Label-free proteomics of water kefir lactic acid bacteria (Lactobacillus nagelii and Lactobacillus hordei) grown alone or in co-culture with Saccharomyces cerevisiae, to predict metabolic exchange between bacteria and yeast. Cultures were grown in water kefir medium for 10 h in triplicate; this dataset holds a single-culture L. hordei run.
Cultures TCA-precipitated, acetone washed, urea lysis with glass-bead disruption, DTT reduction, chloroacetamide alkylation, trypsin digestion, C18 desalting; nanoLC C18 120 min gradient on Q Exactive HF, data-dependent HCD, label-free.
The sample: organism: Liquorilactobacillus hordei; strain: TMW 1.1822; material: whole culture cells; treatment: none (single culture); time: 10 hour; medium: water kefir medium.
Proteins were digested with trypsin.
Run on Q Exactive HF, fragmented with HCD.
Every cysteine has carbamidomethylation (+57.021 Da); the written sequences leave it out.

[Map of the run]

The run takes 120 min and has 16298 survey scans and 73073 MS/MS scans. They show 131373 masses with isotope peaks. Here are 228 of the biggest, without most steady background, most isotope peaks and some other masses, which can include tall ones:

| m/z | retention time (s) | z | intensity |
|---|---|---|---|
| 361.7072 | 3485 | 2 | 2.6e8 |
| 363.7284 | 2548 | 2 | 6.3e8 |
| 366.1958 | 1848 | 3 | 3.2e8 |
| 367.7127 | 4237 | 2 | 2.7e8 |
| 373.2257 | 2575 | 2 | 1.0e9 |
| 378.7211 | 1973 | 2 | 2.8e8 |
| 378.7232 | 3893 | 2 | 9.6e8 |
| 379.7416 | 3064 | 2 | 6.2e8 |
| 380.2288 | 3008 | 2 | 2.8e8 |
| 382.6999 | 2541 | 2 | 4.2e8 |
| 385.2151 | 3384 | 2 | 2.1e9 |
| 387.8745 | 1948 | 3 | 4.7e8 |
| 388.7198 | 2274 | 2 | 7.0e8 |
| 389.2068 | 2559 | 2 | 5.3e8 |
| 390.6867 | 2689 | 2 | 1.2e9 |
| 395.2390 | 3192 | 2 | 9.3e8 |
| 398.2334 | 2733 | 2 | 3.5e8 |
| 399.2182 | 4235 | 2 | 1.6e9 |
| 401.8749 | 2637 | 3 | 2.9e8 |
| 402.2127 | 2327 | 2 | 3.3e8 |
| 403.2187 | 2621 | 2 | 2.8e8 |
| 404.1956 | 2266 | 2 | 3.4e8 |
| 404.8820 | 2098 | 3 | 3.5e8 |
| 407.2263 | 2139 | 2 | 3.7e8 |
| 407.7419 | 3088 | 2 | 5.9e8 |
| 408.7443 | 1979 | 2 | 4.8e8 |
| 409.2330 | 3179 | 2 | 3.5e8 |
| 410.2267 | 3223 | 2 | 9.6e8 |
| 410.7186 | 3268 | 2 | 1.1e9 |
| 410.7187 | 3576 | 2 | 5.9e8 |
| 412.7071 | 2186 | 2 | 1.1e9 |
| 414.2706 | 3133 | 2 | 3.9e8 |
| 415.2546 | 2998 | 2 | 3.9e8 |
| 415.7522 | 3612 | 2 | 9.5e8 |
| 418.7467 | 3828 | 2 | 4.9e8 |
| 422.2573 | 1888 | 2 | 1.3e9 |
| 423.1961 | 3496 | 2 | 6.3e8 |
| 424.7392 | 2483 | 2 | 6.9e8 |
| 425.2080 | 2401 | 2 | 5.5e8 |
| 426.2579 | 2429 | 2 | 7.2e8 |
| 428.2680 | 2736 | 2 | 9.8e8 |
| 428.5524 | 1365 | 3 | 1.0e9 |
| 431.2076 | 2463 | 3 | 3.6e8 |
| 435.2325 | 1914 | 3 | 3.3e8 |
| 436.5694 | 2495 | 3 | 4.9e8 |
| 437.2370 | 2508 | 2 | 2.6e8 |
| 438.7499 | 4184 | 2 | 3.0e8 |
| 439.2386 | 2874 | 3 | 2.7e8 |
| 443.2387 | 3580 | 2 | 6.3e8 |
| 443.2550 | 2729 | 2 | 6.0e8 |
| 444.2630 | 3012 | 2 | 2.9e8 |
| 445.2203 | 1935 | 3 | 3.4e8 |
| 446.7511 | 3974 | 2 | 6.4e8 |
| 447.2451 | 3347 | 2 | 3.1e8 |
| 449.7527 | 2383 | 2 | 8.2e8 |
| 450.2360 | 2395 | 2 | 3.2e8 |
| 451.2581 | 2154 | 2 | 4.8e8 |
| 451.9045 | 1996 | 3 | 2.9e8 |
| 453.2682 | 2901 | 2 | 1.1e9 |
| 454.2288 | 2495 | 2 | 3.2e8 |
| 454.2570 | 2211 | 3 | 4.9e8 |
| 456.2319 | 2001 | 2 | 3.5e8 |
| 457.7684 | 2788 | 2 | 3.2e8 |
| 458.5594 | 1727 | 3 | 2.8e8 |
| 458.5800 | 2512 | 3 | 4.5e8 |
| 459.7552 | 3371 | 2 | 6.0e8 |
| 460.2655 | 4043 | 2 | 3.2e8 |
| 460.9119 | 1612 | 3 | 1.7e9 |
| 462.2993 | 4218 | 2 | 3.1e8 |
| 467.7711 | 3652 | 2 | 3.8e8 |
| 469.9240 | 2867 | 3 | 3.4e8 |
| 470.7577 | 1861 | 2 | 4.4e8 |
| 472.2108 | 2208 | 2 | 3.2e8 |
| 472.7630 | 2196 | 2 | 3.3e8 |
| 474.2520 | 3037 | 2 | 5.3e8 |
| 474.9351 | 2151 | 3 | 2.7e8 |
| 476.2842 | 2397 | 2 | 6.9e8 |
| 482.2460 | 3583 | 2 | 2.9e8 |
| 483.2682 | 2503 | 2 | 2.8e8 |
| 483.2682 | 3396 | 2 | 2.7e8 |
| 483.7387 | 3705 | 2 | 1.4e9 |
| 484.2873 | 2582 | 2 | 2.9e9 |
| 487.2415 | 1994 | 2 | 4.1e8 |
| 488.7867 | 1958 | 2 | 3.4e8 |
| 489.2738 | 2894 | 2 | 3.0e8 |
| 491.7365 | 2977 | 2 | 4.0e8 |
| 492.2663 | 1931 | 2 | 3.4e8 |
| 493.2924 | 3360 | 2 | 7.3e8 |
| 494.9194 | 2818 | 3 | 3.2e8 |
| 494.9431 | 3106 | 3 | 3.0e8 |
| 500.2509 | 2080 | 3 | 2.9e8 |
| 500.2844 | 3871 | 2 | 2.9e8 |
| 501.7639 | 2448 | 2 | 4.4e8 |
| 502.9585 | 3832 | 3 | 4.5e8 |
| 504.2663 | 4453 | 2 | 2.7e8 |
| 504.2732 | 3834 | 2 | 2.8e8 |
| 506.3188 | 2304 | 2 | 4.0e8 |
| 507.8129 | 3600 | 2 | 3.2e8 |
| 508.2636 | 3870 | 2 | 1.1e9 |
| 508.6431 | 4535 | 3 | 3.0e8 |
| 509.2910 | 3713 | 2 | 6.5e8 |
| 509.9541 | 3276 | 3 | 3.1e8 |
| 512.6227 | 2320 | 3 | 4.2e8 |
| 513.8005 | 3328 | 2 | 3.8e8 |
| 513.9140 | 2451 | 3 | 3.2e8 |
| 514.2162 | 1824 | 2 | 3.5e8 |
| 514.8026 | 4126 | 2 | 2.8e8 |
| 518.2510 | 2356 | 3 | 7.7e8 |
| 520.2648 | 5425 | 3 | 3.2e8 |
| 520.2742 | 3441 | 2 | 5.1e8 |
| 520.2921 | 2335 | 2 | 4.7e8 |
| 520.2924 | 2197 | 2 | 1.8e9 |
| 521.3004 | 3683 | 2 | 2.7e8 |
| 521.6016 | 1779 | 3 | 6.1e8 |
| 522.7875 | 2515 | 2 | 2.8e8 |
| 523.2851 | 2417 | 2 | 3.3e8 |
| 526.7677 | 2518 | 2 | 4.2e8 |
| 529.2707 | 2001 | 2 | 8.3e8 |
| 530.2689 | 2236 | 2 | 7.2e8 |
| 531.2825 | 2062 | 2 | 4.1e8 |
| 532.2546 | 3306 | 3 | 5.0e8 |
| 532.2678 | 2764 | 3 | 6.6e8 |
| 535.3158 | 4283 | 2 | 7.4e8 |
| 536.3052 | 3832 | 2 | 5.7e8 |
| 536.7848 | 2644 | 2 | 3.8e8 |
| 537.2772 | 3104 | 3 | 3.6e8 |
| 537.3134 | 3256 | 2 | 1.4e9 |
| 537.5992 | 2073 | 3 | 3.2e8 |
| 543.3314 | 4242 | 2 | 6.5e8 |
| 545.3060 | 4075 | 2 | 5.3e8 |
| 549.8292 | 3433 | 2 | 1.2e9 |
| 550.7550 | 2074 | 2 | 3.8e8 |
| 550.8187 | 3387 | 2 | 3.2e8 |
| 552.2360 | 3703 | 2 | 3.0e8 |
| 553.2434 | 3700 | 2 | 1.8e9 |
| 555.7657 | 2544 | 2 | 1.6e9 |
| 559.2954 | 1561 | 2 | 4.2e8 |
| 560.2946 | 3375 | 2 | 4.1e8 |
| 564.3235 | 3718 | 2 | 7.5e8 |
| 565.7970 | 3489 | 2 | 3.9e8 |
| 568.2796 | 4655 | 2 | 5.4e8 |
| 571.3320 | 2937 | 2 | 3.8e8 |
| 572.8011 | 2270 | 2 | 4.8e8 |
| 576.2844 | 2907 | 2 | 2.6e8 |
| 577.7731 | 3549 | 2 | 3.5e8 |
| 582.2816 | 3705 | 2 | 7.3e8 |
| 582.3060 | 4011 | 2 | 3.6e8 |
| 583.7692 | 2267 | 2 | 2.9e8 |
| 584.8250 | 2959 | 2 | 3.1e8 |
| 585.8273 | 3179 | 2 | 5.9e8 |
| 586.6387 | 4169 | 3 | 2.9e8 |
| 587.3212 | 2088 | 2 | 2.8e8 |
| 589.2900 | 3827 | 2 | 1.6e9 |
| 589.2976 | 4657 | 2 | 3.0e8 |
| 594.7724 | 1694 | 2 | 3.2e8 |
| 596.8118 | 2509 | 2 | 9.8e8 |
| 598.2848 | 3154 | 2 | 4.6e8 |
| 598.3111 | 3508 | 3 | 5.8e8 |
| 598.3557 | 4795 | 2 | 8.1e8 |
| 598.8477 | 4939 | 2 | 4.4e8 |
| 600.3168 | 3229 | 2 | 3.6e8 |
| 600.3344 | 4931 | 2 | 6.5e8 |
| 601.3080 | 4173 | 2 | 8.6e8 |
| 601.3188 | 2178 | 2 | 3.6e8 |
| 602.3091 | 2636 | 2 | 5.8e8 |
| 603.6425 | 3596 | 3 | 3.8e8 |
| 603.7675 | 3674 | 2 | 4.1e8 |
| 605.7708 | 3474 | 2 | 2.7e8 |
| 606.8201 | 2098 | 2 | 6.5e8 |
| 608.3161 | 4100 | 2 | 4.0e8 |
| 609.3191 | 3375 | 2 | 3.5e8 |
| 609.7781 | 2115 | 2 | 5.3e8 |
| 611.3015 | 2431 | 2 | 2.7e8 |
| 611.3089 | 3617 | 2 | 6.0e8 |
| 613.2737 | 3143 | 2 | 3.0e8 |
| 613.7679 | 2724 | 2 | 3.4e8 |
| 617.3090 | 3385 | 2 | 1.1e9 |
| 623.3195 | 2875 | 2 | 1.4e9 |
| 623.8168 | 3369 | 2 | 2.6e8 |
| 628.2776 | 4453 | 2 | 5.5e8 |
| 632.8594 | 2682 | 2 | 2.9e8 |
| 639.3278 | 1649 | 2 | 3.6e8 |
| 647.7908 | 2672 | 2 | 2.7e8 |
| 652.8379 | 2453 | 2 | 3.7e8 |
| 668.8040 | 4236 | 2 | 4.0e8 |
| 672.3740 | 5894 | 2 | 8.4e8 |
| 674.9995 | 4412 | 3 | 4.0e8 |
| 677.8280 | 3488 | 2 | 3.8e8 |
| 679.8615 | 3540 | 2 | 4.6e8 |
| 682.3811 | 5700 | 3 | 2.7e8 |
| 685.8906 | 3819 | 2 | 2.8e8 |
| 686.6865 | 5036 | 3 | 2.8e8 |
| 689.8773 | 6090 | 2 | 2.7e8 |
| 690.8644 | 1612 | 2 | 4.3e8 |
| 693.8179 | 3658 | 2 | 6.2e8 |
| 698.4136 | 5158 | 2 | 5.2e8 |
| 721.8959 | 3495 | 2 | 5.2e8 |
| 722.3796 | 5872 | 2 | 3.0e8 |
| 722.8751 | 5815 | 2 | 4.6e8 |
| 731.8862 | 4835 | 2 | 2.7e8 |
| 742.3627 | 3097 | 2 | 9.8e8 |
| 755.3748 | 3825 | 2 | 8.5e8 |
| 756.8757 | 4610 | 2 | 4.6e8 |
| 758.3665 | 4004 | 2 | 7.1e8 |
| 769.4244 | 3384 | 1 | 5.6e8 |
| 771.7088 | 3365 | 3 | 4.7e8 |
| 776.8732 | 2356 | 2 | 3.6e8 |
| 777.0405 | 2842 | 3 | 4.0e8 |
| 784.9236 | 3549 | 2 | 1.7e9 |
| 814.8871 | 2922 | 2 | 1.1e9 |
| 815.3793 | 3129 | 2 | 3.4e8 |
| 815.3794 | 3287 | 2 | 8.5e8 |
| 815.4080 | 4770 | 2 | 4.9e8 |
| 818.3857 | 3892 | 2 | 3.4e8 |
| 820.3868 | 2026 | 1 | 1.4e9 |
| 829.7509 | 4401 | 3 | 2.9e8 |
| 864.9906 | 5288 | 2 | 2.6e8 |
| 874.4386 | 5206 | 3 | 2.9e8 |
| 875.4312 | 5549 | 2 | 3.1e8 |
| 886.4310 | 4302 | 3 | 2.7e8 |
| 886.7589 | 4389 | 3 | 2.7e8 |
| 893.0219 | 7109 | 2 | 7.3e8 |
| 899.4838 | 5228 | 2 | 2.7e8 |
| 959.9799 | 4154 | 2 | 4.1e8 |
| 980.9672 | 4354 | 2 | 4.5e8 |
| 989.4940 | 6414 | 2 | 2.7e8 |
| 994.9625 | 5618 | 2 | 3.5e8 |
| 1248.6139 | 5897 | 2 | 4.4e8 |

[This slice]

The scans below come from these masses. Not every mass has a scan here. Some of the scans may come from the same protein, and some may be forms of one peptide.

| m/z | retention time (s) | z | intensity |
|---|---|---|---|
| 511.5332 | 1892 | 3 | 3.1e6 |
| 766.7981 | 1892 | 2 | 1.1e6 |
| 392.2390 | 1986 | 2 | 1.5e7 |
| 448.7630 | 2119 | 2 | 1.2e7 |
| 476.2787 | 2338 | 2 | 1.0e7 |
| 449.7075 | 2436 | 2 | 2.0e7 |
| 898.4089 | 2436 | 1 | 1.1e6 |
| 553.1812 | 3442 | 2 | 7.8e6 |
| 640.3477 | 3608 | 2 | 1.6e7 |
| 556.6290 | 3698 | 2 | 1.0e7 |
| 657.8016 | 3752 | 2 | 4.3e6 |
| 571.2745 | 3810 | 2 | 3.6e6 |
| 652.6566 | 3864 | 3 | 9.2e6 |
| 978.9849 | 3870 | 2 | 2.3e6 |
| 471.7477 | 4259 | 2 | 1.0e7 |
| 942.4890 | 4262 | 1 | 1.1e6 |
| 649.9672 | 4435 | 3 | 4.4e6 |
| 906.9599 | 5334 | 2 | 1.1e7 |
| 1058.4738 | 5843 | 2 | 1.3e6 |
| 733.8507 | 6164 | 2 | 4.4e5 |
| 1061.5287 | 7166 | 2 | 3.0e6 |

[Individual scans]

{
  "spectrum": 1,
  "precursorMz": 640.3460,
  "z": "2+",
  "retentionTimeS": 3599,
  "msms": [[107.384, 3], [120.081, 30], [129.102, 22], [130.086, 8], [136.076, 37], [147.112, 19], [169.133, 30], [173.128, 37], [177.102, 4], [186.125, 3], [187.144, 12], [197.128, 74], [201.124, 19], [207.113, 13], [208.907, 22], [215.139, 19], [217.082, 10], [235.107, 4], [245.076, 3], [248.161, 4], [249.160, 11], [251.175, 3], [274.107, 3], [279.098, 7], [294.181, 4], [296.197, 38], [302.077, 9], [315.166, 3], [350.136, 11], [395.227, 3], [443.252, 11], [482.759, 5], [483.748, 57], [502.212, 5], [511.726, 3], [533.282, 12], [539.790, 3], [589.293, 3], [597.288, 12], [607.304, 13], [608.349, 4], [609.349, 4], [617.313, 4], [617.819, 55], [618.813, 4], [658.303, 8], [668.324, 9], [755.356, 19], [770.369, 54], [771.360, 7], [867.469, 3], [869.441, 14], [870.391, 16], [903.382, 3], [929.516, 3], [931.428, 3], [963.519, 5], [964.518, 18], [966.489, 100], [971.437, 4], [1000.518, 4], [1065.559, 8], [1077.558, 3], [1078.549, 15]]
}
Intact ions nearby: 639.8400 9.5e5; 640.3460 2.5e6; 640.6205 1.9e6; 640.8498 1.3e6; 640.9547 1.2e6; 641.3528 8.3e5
Sequence: LTVPVYSNTTGK
Posterior probability: 99%
Alternatives: n/a
Annotation: 129.102 [y1-H2O], 130.086 [y1-NH3], 136.076 [immonium Y], 147.112 [y1], 173.128 [int. TV-CO], 186.125 [y2-H2O], 187.144 [a2], 197.128 [b2-H2O], 201.124 [int. TV], 215.139 [b2], 296.197 [b3-H2O], 483.748 [y9²⁺], 533.282 [y10²⁺], 589.293 [y6-H2O], 607.304 [y6], 770.369 [y7], 869.441 [y8], 966.489 [y9], 1065.559 [y10]

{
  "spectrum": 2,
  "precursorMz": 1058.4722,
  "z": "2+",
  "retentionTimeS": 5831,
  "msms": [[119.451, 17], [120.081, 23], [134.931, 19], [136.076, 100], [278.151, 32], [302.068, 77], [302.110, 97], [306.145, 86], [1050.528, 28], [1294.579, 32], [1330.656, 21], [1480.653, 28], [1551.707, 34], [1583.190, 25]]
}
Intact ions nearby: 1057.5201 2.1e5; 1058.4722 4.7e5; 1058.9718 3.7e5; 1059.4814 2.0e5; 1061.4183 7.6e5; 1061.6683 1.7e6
Sequence: AAYMQADADETEGAMLAVMK
Posterior probability: 90%
Alternatives: n/a
Annotation: 136.076 [immonium Y], 278.151 [y2], 306.145 [b3], 1050.528 [y10], 1294.579 [y12], 1480.653 [y14], 1551.707 [y15]

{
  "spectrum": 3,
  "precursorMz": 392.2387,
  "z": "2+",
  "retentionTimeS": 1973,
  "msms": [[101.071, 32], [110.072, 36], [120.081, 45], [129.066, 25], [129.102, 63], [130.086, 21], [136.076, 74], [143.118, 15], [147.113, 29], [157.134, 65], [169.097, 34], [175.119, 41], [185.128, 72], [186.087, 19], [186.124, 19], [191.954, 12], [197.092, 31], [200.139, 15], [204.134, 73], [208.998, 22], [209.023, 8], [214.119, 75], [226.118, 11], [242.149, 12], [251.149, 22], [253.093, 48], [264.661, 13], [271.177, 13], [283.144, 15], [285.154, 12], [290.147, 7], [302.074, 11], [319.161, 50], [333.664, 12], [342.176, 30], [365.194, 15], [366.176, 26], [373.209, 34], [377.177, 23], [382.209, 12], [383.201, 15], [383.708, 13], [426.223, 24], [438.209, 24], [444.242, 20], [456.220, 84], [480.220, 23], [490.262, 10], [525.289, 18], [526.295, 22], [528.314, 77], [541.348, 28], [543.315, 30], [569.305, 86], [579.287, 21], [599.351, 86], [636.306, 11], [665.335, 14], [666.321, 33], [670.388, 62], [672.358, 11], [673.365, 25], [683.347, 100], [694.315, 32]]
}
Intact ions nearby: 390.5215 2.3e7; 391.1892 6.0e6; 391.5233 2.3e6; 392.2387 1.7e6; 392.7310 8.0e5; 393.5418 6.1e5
Sequence: LAAPQGVK
Posterior probability: 95%
Alternatives: n/a
Annotation: 101.071 [immonium Q], 129.102 [y1-H2O], 130.086 [y1-NH3], 147.113 [y1], 157.134 [a2], 185.128 [b2], 264.661 [y5²⁺], 285.154 [int. QGV], 382.209 [int. PQGV], 528.314 [y5], 599.351 [y6], 670.388 [y7]
Further peaks fit a co-eluting peptide: AGIVAPEK [z=2] - 129.066 [b2], 242.149 [b3], 373.209 [y3], 444.242 [y4], 543.315 [y5]

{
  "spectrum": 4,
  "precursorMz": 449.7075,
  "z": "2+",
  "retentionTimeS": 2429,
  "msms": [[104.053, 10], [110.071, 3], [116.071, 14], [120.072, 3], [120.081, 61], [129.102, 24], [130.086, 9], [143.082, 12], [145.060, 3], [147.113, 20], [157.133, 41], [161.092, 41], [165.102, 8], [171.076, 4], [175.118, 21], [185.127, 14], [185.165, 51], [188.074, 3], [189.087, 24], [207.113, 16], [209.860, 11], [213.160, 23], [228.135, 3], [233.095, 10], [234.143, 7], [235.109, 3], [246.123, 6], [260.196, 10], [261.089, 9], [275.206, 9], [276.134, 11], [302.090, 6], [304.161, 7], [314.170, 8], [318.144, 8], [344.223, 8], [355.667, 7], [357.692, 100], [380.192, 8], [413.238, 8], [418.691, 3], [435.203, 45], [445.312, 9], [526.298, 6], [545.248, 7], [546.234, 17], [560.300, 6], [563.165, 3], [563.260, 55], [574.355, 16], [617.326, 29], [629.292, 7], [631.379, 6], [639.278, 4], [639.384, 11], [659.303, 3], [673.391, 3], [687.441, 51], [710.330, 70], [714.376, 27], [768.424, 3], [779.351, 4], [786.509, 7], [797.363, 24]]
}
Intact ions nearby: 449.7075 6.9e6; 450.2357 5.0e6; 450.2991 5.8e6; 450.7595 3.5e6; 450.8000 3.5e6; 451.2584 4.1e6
Sequence: TSFQMER
Posterior probability: 99%
Alternatives: n/a
Annotation: 104.053 [immonium M], 120.081 [immonium F], 161.092 [a2], 171.076 [b2-H2O], 175.118 [y1], 189.087 [b2], 304.161 [y2], 318.144 [b3-H2O], 355.667 [y5²⁺], 435.203 [y3], 545.248 [y4-H2O], 546.234 [y4-NH3], 563.260 [y4], 710.330 [y5], 779.351 [y6-H2O], 797.363 [y6]

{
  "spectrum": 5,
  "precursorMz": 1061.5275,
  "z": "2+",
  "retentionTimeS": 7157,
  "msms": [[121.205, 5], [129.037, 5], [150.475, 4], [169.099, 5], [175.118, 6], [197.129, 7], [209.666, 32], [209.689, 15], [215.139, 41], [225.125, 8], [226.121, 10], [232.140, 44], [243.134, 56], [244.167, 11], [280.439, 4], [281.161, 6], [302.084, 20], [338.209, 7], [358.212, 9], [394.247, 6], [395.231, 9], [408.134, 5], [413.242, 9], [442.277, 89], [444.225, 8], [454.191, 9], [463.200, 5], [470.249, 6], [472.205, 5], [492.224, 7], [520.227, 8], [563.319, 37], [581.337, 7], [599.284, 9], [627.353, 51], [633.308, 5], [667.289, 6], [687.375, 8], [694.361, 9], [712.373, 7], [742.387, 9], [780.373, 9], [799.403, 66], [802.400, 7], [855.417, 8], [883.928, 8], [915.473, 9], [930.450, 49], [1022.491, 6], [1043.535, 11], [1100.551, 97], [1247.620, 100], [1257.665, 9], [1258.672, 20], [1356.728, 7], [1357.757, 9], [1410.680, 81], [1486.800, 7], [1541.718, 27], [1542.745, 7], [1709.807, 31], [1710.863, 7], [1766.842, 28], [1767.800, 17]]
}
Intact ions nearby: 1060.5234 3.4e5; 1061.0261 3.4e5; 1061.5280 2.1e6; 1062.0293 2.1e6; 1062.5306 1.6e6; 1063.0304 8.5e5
Sequence: unassigned

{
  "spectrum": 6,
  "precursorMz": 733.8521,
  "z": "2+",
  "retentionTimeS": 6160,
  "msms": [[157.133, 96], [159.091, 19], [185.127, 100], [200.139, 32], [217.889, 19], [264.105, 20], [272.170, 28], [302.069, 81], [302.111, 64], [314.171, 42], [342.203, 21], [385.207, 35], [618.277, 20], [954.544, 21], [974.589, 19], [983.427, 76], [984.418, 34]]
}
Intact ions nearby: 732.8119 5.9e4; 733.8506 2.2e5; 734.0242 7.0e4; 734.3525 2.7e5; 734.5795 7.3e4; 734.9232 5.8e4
Sequence: ALEAVWDWAYDK
Posterior probability: 90%
Alternatives: n/a
Annotation: 157.133 [a2], 159.091 [immonium W], 185.127 [b2], 302.111 [int. WD], 314.171 [b3], 385.207 [b4], 983.427 [y7]

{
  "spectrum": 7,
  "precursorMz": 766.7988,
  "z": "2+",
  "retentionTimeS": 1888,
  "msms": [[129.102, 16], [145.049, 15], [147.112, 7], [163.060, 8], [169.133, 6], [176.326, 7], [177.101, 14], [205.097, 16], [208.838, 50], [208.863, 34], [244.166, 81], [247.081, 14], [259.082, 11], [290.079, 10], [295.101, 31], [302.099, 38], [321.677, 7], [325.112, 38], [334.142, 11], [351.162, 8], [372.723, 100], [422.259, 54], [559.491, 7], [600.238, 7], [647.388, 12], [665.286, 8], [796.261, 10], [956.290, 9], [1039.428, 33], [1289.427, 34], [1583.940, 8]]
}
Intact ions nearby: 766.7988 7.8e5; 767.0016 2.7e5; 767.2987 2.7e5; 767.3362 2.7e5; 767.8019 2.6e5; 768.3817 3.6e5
Sequence: GFECPDCGNHDPK
Posterior probability: 90%
Alternatives: n/a
Annotation: 129.102 [y1-H2O], 147.112 [y1], 177.101 [a2], 205.097 [b2], 244.166 [y2], 334.142 [b3], 600.238 [y10²⁺], 1039.428 [y9], 1289.427 [b11]

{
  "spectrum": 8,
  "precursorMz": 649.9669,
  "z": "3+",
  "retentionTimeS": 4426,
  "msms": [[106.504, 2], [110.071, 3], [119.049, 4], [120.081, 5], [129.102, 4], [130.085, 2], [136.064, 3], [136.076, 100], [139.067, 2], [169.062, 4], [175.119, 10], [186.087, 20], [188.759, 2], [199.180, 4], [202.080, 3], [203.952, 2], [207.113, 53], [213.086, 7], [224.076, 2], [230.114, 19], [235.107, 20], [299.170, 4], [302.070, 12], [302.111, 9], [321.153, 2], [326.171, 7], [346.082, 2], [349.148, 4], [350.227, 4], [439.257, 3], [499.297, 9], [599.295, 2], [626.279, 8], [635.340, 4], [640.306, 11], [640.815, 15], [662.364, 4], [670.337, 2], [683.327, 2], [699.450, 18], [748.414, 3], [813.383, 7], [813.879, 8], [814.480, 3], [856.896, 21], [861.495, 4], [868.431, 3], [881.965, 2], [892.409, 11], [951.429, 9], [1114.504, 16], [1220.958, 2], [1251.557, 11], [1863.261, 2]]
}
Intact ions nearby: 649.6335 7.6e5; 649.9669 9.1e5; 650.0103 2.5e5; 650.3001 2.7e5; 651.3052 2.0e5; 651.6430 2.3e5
Sequence: YASGGFIHYCEYPNLR with an M+1 precursor
Posterior probability: 99%
Alternatives: n/a
Annotation: 110.071 [immonium H], 120.081 [immonium F], 136.076 [immonium Y], 175.119 [y1], 202.080 [int. SGG], 207.113 [a2], 235.107 [b2], 349.148 [int. SGGF], 499.297 [y4], 626.279 [y9²⁺], 662.364 [y5], 813.383 [y13²⁺], 813.879 [y13²⁺ M+1], 856.896 [y14²⁺], 892.409 [y15²⁺], 951.429 [y7], 1114.504 [y8], 1251.557 [y9]

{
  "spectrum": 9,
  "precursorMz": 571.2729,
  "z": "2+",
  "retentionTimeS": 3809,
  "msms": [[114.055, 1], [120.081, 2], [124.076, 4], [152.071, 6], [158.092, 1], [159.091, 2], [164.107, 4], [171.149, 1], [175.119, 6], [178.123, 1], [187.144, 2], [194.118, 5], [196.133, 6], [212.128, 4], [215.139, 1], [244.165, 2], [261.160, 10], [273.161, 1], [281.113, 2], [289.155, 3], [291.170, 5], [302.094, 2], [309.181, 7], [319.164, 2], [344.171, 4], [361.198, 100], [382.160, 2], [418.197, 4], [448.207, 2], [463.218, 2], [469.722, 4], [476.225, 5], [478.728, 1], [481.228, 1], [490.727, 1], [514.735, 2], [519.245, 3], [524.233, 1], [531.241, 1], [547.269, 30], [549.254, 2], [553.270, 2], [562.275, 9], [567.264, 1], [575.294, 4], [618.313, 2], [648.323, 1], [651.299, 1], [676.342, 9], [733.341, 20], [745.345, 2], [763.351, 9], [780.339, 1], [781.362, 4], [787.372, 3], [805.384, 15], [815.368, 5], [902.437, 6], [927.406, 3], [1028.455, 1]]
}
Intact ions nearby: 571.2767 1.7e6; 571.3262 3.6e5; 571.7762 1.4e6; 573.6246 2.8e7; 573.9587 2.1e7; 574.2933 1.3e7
Sequence: LTFEEDYPK
Posterior probability: 90%
Alternatives: n/a
Annotation: 120.081 [immonium F], 187.144 [a2], 215.139 [b2], 244.165 [y2], 382.160 [y6-NH3²⁺], 514.735 [y8²⁺], 562.275 [p-H2O²⁺], 651.299 [y5], 780.339 [y6], 927.406 [y7], 1028.455 [y8]

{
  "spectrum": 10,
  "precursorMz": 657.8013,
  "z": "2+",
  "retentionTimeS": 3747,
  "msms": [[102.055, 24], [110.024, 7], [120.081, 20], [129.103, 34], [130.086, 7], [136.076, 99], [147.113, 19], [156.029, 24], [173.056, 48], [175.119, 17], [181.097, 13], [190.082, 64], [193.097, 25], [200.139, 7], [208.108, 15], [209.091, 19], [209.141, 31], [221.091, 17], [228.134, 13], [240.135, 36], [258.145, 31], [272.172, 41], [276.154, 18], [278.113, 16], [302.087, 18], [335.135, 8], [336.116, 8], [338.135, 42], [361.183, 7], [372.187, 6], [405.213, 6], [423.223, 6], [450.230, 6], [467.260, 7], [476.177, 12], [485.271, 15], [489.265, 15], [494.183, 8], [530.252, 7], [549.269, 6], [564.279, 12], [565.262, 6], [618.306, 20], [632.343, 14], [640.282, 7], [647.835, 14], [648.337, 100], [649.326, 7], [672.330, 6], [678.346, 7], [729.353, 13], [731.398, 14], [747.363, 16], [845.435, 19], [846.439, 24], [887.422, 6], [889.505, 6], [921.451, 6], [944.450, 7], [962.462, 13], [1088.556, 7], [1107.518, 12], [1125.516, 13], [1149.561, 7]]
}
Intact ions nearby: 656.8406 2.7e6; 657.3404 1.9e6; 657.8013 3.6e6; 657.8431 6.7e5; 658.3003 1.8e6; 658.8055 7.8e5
Sequence: EKNLFDGTGYNG
Posterior probability: 99%
Alternatives: n/a
Annotation: 102.055 [a1], 120.081 [immonium F], 136.076 [immonium Y], 173.056 [y2-NH3], 190.082 [y2], 240.135 [b2-H2O], 258.145 [b2], 335.135 [y3-H2O], 336.116 [y3-NH3], 372.187 [b3], 467.260 [b4-H2O], 485.271 [b4], 494.183 [y5-NH3], 632.343 [b5], 729.353 [b6-H2O], 747.363 [b6], 887.422 [b8-H2O], 944.450 [b9-H2O], 962.462 [b9], 1107.518 [b10-H2O], 1125.516 [b10]
Further peaks fit a co-eluting peptide: QPELNIENVEK [z=2] - 147.113 [y1], 276.154 [y2], 489.265 [y4], 618.306 [y5], 731.398 [y6], 845.435 [y7]

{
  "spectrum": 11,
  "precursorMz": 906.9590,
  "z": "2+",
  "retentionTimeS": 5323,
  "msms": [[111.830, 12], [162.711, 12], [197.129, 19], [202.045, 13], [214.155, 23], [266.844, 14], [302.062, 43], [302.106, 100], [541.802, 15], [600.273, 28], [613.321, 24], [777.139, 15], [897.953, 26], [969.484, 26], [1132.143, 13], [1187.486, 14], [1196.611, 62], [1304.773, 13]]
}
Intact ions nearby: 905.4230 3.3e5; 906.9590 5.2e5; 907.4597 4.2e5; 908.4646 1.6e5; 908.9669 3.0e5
Sequence: QINNFNIENITTYTK
Posterior probability: 60%
Alternatives: other (40%)
Annotation: 214.155 [a2], 600.273 [b5-NH3], 613.321 [y5], 897.953 [p-H2O²⁺], 969.484 [y8], 1196.611 [y10]

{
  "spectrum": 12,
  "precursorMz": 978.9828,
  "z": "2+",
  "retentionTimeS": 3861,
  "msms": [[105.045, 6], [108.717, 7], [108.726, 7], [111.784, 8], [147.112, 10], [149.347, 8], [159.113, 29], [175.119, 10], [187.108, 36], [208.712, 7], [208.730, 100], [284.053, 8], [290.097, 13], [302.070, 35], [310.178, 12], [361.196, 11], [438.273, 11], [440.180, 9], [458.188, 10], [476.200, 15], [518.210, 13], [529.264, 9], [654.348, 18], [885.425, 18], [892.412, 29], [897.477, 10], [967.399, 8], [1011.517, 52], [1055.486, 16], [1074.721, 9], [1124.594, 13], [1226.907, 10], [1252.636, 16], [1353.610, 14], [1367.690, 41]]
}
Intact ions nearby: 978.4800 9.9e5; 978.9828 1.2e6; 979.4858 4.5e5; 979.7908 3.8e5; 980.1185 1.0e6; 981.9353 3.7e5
Sequence: SVSDSIDQINSGVTDKYK with an M+1 precursor
Posterior probability: 99%
Alternatives: n/a
Annotation: 147.112 [y1], 159.113 [a2], 187.108 [b2], 290.097 [int. SDS], 310.178 [y2], 438.273 [y3], 458.188 [b5-H2O], 476.200 [b5], 654.348 [y5], 885.425 [y16²⁺], 897.477 [y8], 1011.517 [y9], 1124.594 [y10], 1252.636 [y11], 1367.690 [y12]

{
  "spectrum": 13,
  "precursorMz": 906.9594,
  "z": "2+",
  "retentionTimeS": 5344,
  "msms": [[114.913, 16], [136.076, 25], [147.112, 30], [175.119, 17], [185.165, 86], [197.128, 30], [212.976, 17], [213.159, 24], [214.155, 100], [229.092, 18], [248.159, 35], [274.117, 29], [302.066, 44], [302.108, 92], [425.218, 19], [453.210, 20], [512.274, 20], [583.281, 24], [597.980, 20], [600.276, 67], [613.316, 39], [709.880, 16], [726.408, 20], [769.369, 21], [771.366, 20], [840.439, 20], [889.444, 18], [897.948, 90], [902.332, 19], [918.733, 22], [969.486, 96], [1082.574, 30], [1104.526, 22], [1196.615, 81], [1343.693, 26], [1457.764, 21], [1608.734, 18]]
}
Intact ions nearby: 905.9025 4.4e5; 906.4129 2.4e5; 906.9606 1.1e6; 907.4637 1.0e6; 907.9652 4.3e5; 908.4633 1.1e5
Sequence: QINNFNIENITTYTK
Posterior probability: 99%
Alternatives: n/a
Annotation: 136.076 [immonium Y], 147.112 [y1], 214.155 [a2], 229.092 [int. NN], 248.159 [y2], 453.210 [b4-NH3], 512.274 [y4], 600.276 [b5-NH3], 613.316 [y5], 726.408 [y6], 840.439 [y7], 897.948 [p-H2O²⁺], 969.486 [y8], 1082.574 [y9], 1196.615 [y10], 1343.693 [y11]

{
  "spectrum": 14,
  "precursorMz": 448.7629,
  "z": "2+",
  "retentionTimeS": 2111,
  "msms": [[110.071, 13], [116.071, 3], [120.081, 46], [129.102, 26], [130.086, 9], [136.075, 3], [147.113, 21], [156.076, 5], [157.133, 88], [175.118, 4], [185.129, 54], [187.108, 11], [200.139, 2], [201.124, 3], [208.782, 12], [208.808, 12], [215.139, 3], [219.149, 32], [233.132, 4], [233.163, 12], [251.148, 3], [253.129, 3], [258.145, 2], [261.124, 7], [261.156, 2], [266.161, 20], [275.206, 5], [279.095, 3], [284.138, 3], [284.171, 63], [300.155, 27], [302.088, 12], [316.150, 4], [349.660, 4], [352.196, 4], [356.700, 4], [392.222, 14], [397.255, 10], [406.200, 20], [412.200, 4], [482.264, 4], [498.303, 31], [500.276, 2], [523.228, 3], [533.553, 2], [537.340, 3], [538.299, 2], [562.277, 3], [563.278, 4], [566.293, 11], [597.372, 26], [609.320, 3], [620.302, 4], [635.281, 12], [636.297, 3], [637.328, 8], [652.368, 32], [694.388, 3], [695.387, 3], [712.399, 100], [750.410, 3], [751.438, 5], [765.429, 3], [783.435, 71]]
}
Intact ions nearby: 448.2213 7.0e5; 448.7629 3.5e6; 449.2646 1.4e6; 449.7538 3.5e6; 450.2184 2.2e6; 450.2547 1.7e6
Sequence: LADVTIHK
Posterior probability: 99%
Alternatives: n/a
Annotation: 110.071 [immonium H], 129.102 [y1-H2O], 130.086 [y1-NH3], 147.113 [y1], 157.133 [a2], 185.129 [b2], 201.124 [int. VT], 215.139 [int. TI], 251.148 [int. IH], 266.161 [y2-H2O], 284.171 [y2], 300.155 [b3], 316.150 [int. DVT], 352.196 [int. TIH], 356.700 [y6²⁺], 392.222 [y7²⁺], 397.255 [y3], 482.264 [b5-H2O], 498.303 [y4], 500.276 [b5], 597.372 [y5], 694.388 [y6-H2O], 712.399 [y6], 750.410 [b7], 765.429 [y7-H2O], 783.435 [y7]

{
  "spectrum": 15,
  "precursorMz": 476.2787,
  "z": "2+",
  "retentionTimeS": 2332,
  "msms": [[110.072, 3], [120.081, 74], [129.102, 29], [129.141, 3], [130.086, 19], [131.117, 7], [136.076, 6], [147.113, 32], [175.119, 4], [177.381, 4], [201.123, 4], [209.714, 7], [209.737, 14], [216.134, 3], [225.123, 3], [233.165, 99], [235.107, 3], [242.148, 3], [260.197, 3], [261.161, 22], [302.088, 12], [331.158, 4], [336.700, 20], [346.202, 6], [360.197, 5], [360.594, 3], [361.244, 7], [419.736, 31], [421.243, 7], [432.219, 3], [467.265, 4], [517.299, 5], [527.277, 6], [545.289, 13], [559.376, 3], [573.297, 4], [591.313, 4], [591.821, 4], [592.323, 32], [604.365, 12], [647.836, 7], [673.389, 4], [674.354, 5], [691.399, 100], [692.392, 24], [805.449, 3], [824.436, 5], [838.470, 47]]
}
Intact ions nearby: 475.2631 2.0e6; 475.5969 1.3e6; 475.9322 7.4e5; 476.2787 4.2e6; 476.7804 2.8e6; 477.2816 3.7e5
Sequence: LFSKDTIK
Posterior probability: 99%
Alternatives: n/a
Annotation: 120.081 [immonium F], 129.102 [y1-H2O], 130.086 [y1-NH3], 147.113 [y1], 216.134 [int. SK], 233.165 [a2], 235.107 [int. FS], 260.197 [y2], 261.161 [b2], 346.202 [y6²⁺], 361.244 [y3], 419.736 [y7²⁺], 573.297 [b5-H2O], 591.313 [b5], 604.365 [y5], 673.389 [y6-H2O], 674.354 [b6-H2O], 691.399 [y6], 805.449 [b7], 838.470 [y7]

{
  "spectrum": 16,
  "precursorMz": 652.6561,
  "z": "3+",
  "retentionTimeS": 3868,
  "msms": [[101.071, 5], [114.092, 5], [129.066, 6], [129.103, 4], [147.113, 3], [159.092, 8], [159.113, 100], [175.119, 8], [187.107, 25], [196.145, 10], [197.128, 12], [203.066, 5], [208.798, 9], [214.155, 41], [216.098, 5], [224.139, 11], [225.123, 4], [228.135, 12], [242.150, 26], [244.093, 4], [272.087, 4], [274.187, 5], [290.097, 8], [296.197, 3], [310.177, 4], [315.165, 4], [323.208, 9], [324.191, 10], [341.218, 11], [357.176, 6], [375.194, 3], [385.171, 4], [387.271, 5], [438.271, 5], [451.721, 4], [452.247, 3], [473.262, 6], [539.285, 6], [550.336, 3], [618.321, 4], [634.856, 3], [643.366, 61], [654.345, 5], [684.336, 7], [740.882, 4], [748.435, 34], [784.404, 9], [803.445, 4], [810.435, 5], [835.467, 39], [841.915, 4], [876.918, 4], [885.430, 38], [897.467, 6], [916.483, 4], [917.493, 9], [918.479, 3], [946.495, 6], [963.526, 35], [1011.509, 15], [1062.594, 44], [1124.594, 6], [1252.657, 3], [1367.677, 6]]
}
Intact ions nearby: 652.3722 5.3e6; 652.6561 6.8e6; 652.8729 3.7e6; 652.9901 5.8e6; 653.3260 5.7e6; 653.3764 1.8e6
Sequence: SVSDSIDQINSGVTDKYK
Posterior probability: 99%
Alternatives: n/a
Annotation: 101.071 [immonium Q], 129.103 [y1-H2O], 147.113 [y1], 159.113 [a2], 187.107 [b2], 272.087 [int. SDS-H2O], 290.097 [int. SDS], 310.177 [y2], 315.165 [int. INS], 357.176 [int. IDQ], 438.271 [y3], 618.321 [y11-NH3²⁺], 654.345 [y5], 740.882 [y13²⁺], 784.404 [y14²⁺], 810.435 [y7], 841.915 [y15²⁺], 876.918 [y16-NH3²⁺], 885.430 [y16²⁺], 897.467 [y8], 1011.509 [y9], 1124.594 [y10], 1252.657 [y11], 1367.677 [y12]

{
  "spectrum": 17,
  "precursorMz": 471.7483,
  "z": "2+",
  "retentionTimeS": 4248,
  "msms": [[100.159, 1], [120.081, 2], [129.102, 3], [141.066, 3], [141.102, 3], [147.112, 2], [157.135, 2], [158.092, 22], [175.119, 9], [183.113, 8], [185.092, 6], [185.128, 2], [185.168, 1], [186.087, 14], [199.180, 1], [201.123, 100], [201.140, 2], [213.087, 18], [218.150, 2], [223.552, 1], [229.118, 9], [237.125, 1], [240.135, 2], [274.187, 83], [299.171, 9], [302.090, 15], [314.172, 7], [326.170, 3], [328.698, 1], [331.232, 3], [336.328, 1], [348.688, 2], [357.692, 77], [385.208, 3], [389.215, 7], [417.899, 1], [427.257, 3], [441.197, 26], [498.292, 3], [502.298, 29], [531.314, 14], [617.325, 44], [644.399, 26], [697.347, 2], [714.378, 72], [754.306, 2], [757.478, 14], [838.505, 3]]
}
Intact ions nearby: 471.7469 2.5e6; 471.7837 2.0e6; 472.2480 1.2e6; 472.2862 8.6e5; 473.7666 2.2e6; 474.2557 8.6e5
Sequence: DLPDLDVR
Posterior probability: 99%
Alternatives: n/a
Annotation: 158.092 [y1-NH3], 175.119 [y1], 185.092 [int. PD-CO], 201.123 [a2], 213.087 [int. PD], 229.118 [b2], 274.187 [y2], 326.170 [b3], 348.688 [y6-H2O²⁺], 357.692 [y6²⁺], 389.215 [y3], 441.197 [b4], 502.298 [y4], 617.325 [y5], 697.347 [y6-NH3], 714.378 [y6]

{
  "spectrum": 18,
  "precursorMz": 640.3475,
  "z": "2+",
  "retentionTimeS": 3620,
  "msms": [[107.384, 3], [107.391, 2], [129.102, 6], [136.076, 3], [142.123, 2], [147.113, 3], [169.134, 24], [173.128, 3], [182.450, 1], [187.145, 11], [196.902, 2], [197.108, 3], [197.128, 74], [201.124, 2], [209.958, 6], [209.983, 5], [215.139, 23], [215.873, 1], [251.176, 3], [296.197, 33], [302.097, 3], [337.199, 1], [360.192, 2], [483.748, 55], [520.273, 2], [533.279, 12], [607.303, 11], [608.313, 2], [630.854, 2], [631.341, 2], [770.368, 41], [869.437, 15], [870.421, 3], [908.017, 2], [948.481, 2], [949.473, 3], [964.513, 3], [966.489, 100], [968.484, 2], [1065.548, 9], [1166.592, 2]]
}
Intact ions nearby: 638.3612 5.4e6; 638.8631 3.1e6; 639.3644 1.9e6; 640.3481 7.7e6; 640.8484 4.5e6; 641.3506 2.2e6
The same precursor as scan 1 and at about the same time. The peaks in common include that scan's y1, y6, y7, y8, y9, y9²⁺, y10 and y10²⁺.
Sequence: LTVPVYSNTTGK
Posterior probability: 99%
Alternatives: n/a
Annotation: 129.102 [y1-H2O], 136.076 [immonium Y], 147.113 [y1], 173.128 [int. TV-CO], 187.145 [a2], 197.128 [b2-H2O], 201.124 [int. TV], 215.139 [b2], 296.197 [b3-H2O], 360.192 [int. PVY], 483.748 [y9²⁺], 520.273 [y5], 533.279 [y10²⁺], 607.303 [y6], 631.341 [p-H2O²⁺], 770.368 [y7], 869.437 [y8], 948.481 [y9-H2O], 966.489 [y9], 1065.548 [y10]

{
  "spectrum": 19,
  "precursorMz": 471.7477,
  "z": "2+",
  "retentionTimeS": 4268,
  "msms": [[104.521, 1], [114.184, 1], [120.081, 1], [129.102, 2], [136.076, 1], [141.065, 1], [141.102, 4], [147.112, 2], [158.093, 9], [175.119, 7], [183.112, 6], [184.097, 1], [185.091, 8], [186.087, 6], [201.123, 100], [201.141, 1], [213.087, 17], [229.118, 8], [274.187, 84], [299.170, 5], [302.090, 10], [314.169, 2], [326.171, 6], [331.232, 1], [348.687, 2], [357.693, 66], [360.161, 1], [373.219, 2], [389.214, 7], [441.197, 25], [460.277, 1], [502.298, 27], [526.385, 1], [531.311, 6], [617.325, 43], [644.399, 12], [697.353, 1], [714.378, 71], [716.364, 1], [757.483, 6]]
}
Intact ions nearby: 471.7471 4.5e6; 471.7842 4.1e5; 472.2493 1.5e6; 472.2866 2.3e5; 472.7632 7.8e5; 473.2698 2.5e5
Same precursor as scan 17 and at about the same time. Shared peaks include that scan's b4, y1, y2, y3, y4, y5, y6 and y6²⁺.
Sequence: DLPDLDVR
Posterior probability: 99%
Alternatives: n/a
Annotation: 158.093 [y1-NH3], 175.119 [y1], 185.091 [int. PD-CO], 201.123 [a2], 213.087 [int. PD], 229.118 [b2], 274.187 [y2], 326.171 [b3], 348.687 [y6-H2O²⁺], 357.693 [y6²⁺], 389.214 [y3], 441.197 [b4], 502.298 [y4], 617.325 [y5], 697.353 [y6-NH3], 714.378 [y6]

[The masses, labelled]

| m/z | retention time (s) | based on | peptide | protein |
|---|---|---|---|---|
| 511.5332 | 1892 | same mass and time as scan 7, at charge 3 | GFECPDCGNHDPK | Anaerobic ribonucleoside-triphosphate reductase (A0A3Q8CBM9) |
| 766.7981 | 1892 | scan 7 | GFECPDCGNHDPK | Anaerobic ribonucleoside-triphosphate reductase (A0A3Q8CBM9) |
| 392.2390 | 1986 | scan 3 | LAAPQGVK | PTS mannose/fructose/sorbose transporter subunit IIB (A0A3S6QSQ2) |
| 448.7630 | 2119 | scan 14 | LADVTIHK | Malonyl CoA-acyl carrier protein transacylase (A0A3S6QNA8) |
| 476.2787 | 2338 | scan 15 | LFSKDTIK | Malonyl CoA-acyl carrier protein transacylase (A0A3S6QNA8) |
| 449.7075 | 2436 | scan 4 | TSFQMER | Malonyl CoA-acyl carrier protein transacylase (A0A3S6QNA8) |
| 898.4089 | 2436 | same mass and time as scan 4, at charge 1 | TSFQMER | Malonyl CoA-acyl carrier protein transacylase (A0A3S6QNA8) |
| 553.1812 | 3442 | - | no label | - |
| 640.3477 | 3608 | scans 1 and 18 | LTVPVYSNTTGK | Malonyl CoA-acyl carrier protein transacylase (A0A3S6QNA8) |
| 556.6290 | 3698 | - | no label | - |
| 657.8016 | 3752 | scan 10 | EKNLFDGTGYNG | Anaerobic ribonucleoside-triphosphate reductase (A0A3Q8CBM9) |
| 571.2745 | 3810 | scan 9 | LTFEEDYPK | Anaerobic ribonucleoside-triphosphate reductase (A0A3Q8CBM9) |
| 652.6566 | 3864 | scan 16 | SVSDSIDQINSGVTDKYK | PTS mannose/fructose/sorbose transporter subunit IIB (A0A3S6QSQ2) |
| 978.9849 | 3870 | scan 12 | SVSDSIDQINSGVTDKYK with an M+1 precursor | PTS mannose/fructose/sorbose transporter subunit IIB (A0A3S6QSQ2) |
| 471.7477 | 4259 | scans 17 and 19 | DLPDLDVR | Malonyl CoA-acyl carrier protein transacylase (A0A3S6QNA8) |
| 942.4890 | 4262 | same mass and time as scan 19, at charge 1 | DLPDLDVR | Malonyl CoA-acyl carrier protein transacylase (A0A3S6QNA8) |
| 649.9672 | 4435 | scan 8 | YASGGFIHYCEYPNLR with an M+1 precursor | Anaerobic ribonucleoside-triphosphate reductase (A0A3Q8CBM9) |
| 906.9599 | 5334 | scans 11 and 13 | QINNFNIENITTYTK | Malonyl CoA-acyl carrier protein transacylase (A0A3S6QNA8) |
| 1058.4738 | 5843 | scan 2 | AAYMQADADETEGAMLAVMK | Malonyl CoA-acyl carrier protein transacylase (A0A3S6QNA8) |
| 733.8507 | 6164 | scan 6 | ALEAVWDWAYDK | Anaerobic ribonucleoside-triphosphate reductase (A0A3Q8CBM9) |
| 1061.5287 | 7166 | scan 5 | no label | - |

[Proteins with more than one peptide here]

- Scans 1, 2, 4, 13, 14, 15, 17, 18 and 19: 7 peptides of Malonyl CoA-acyl carrier protein transacylase (BSQ49_03605, A0A3S6QNA8, Liquorilactobacillus hordei). These scans cover residues 78-85, 117-136, 208-214, 216-243 and 291-305 of its 313 residues. Scan 11 may belong here too.
- Scans 3, 12 and 16: 2 peptides of PTS mannose/fructose/sorbose transporter subunit IIB (BSQ49_12355, A0A3S6QSQ2, Liquorilactobacillus hordei). These scans cover residues 48-55 and 60-77 of its 156 residues.
- Scans 6, 7, 8, 9 and 10: 5 peptides of Anaerobic ribonucleoside-triphosphate reductase (BSQ49_03235, A0A3Q8CBM9, Liquorilactobacillus hordei). These scans cover residues 596-620, 625-636, 664-676 and 708-719 of its 719 residues.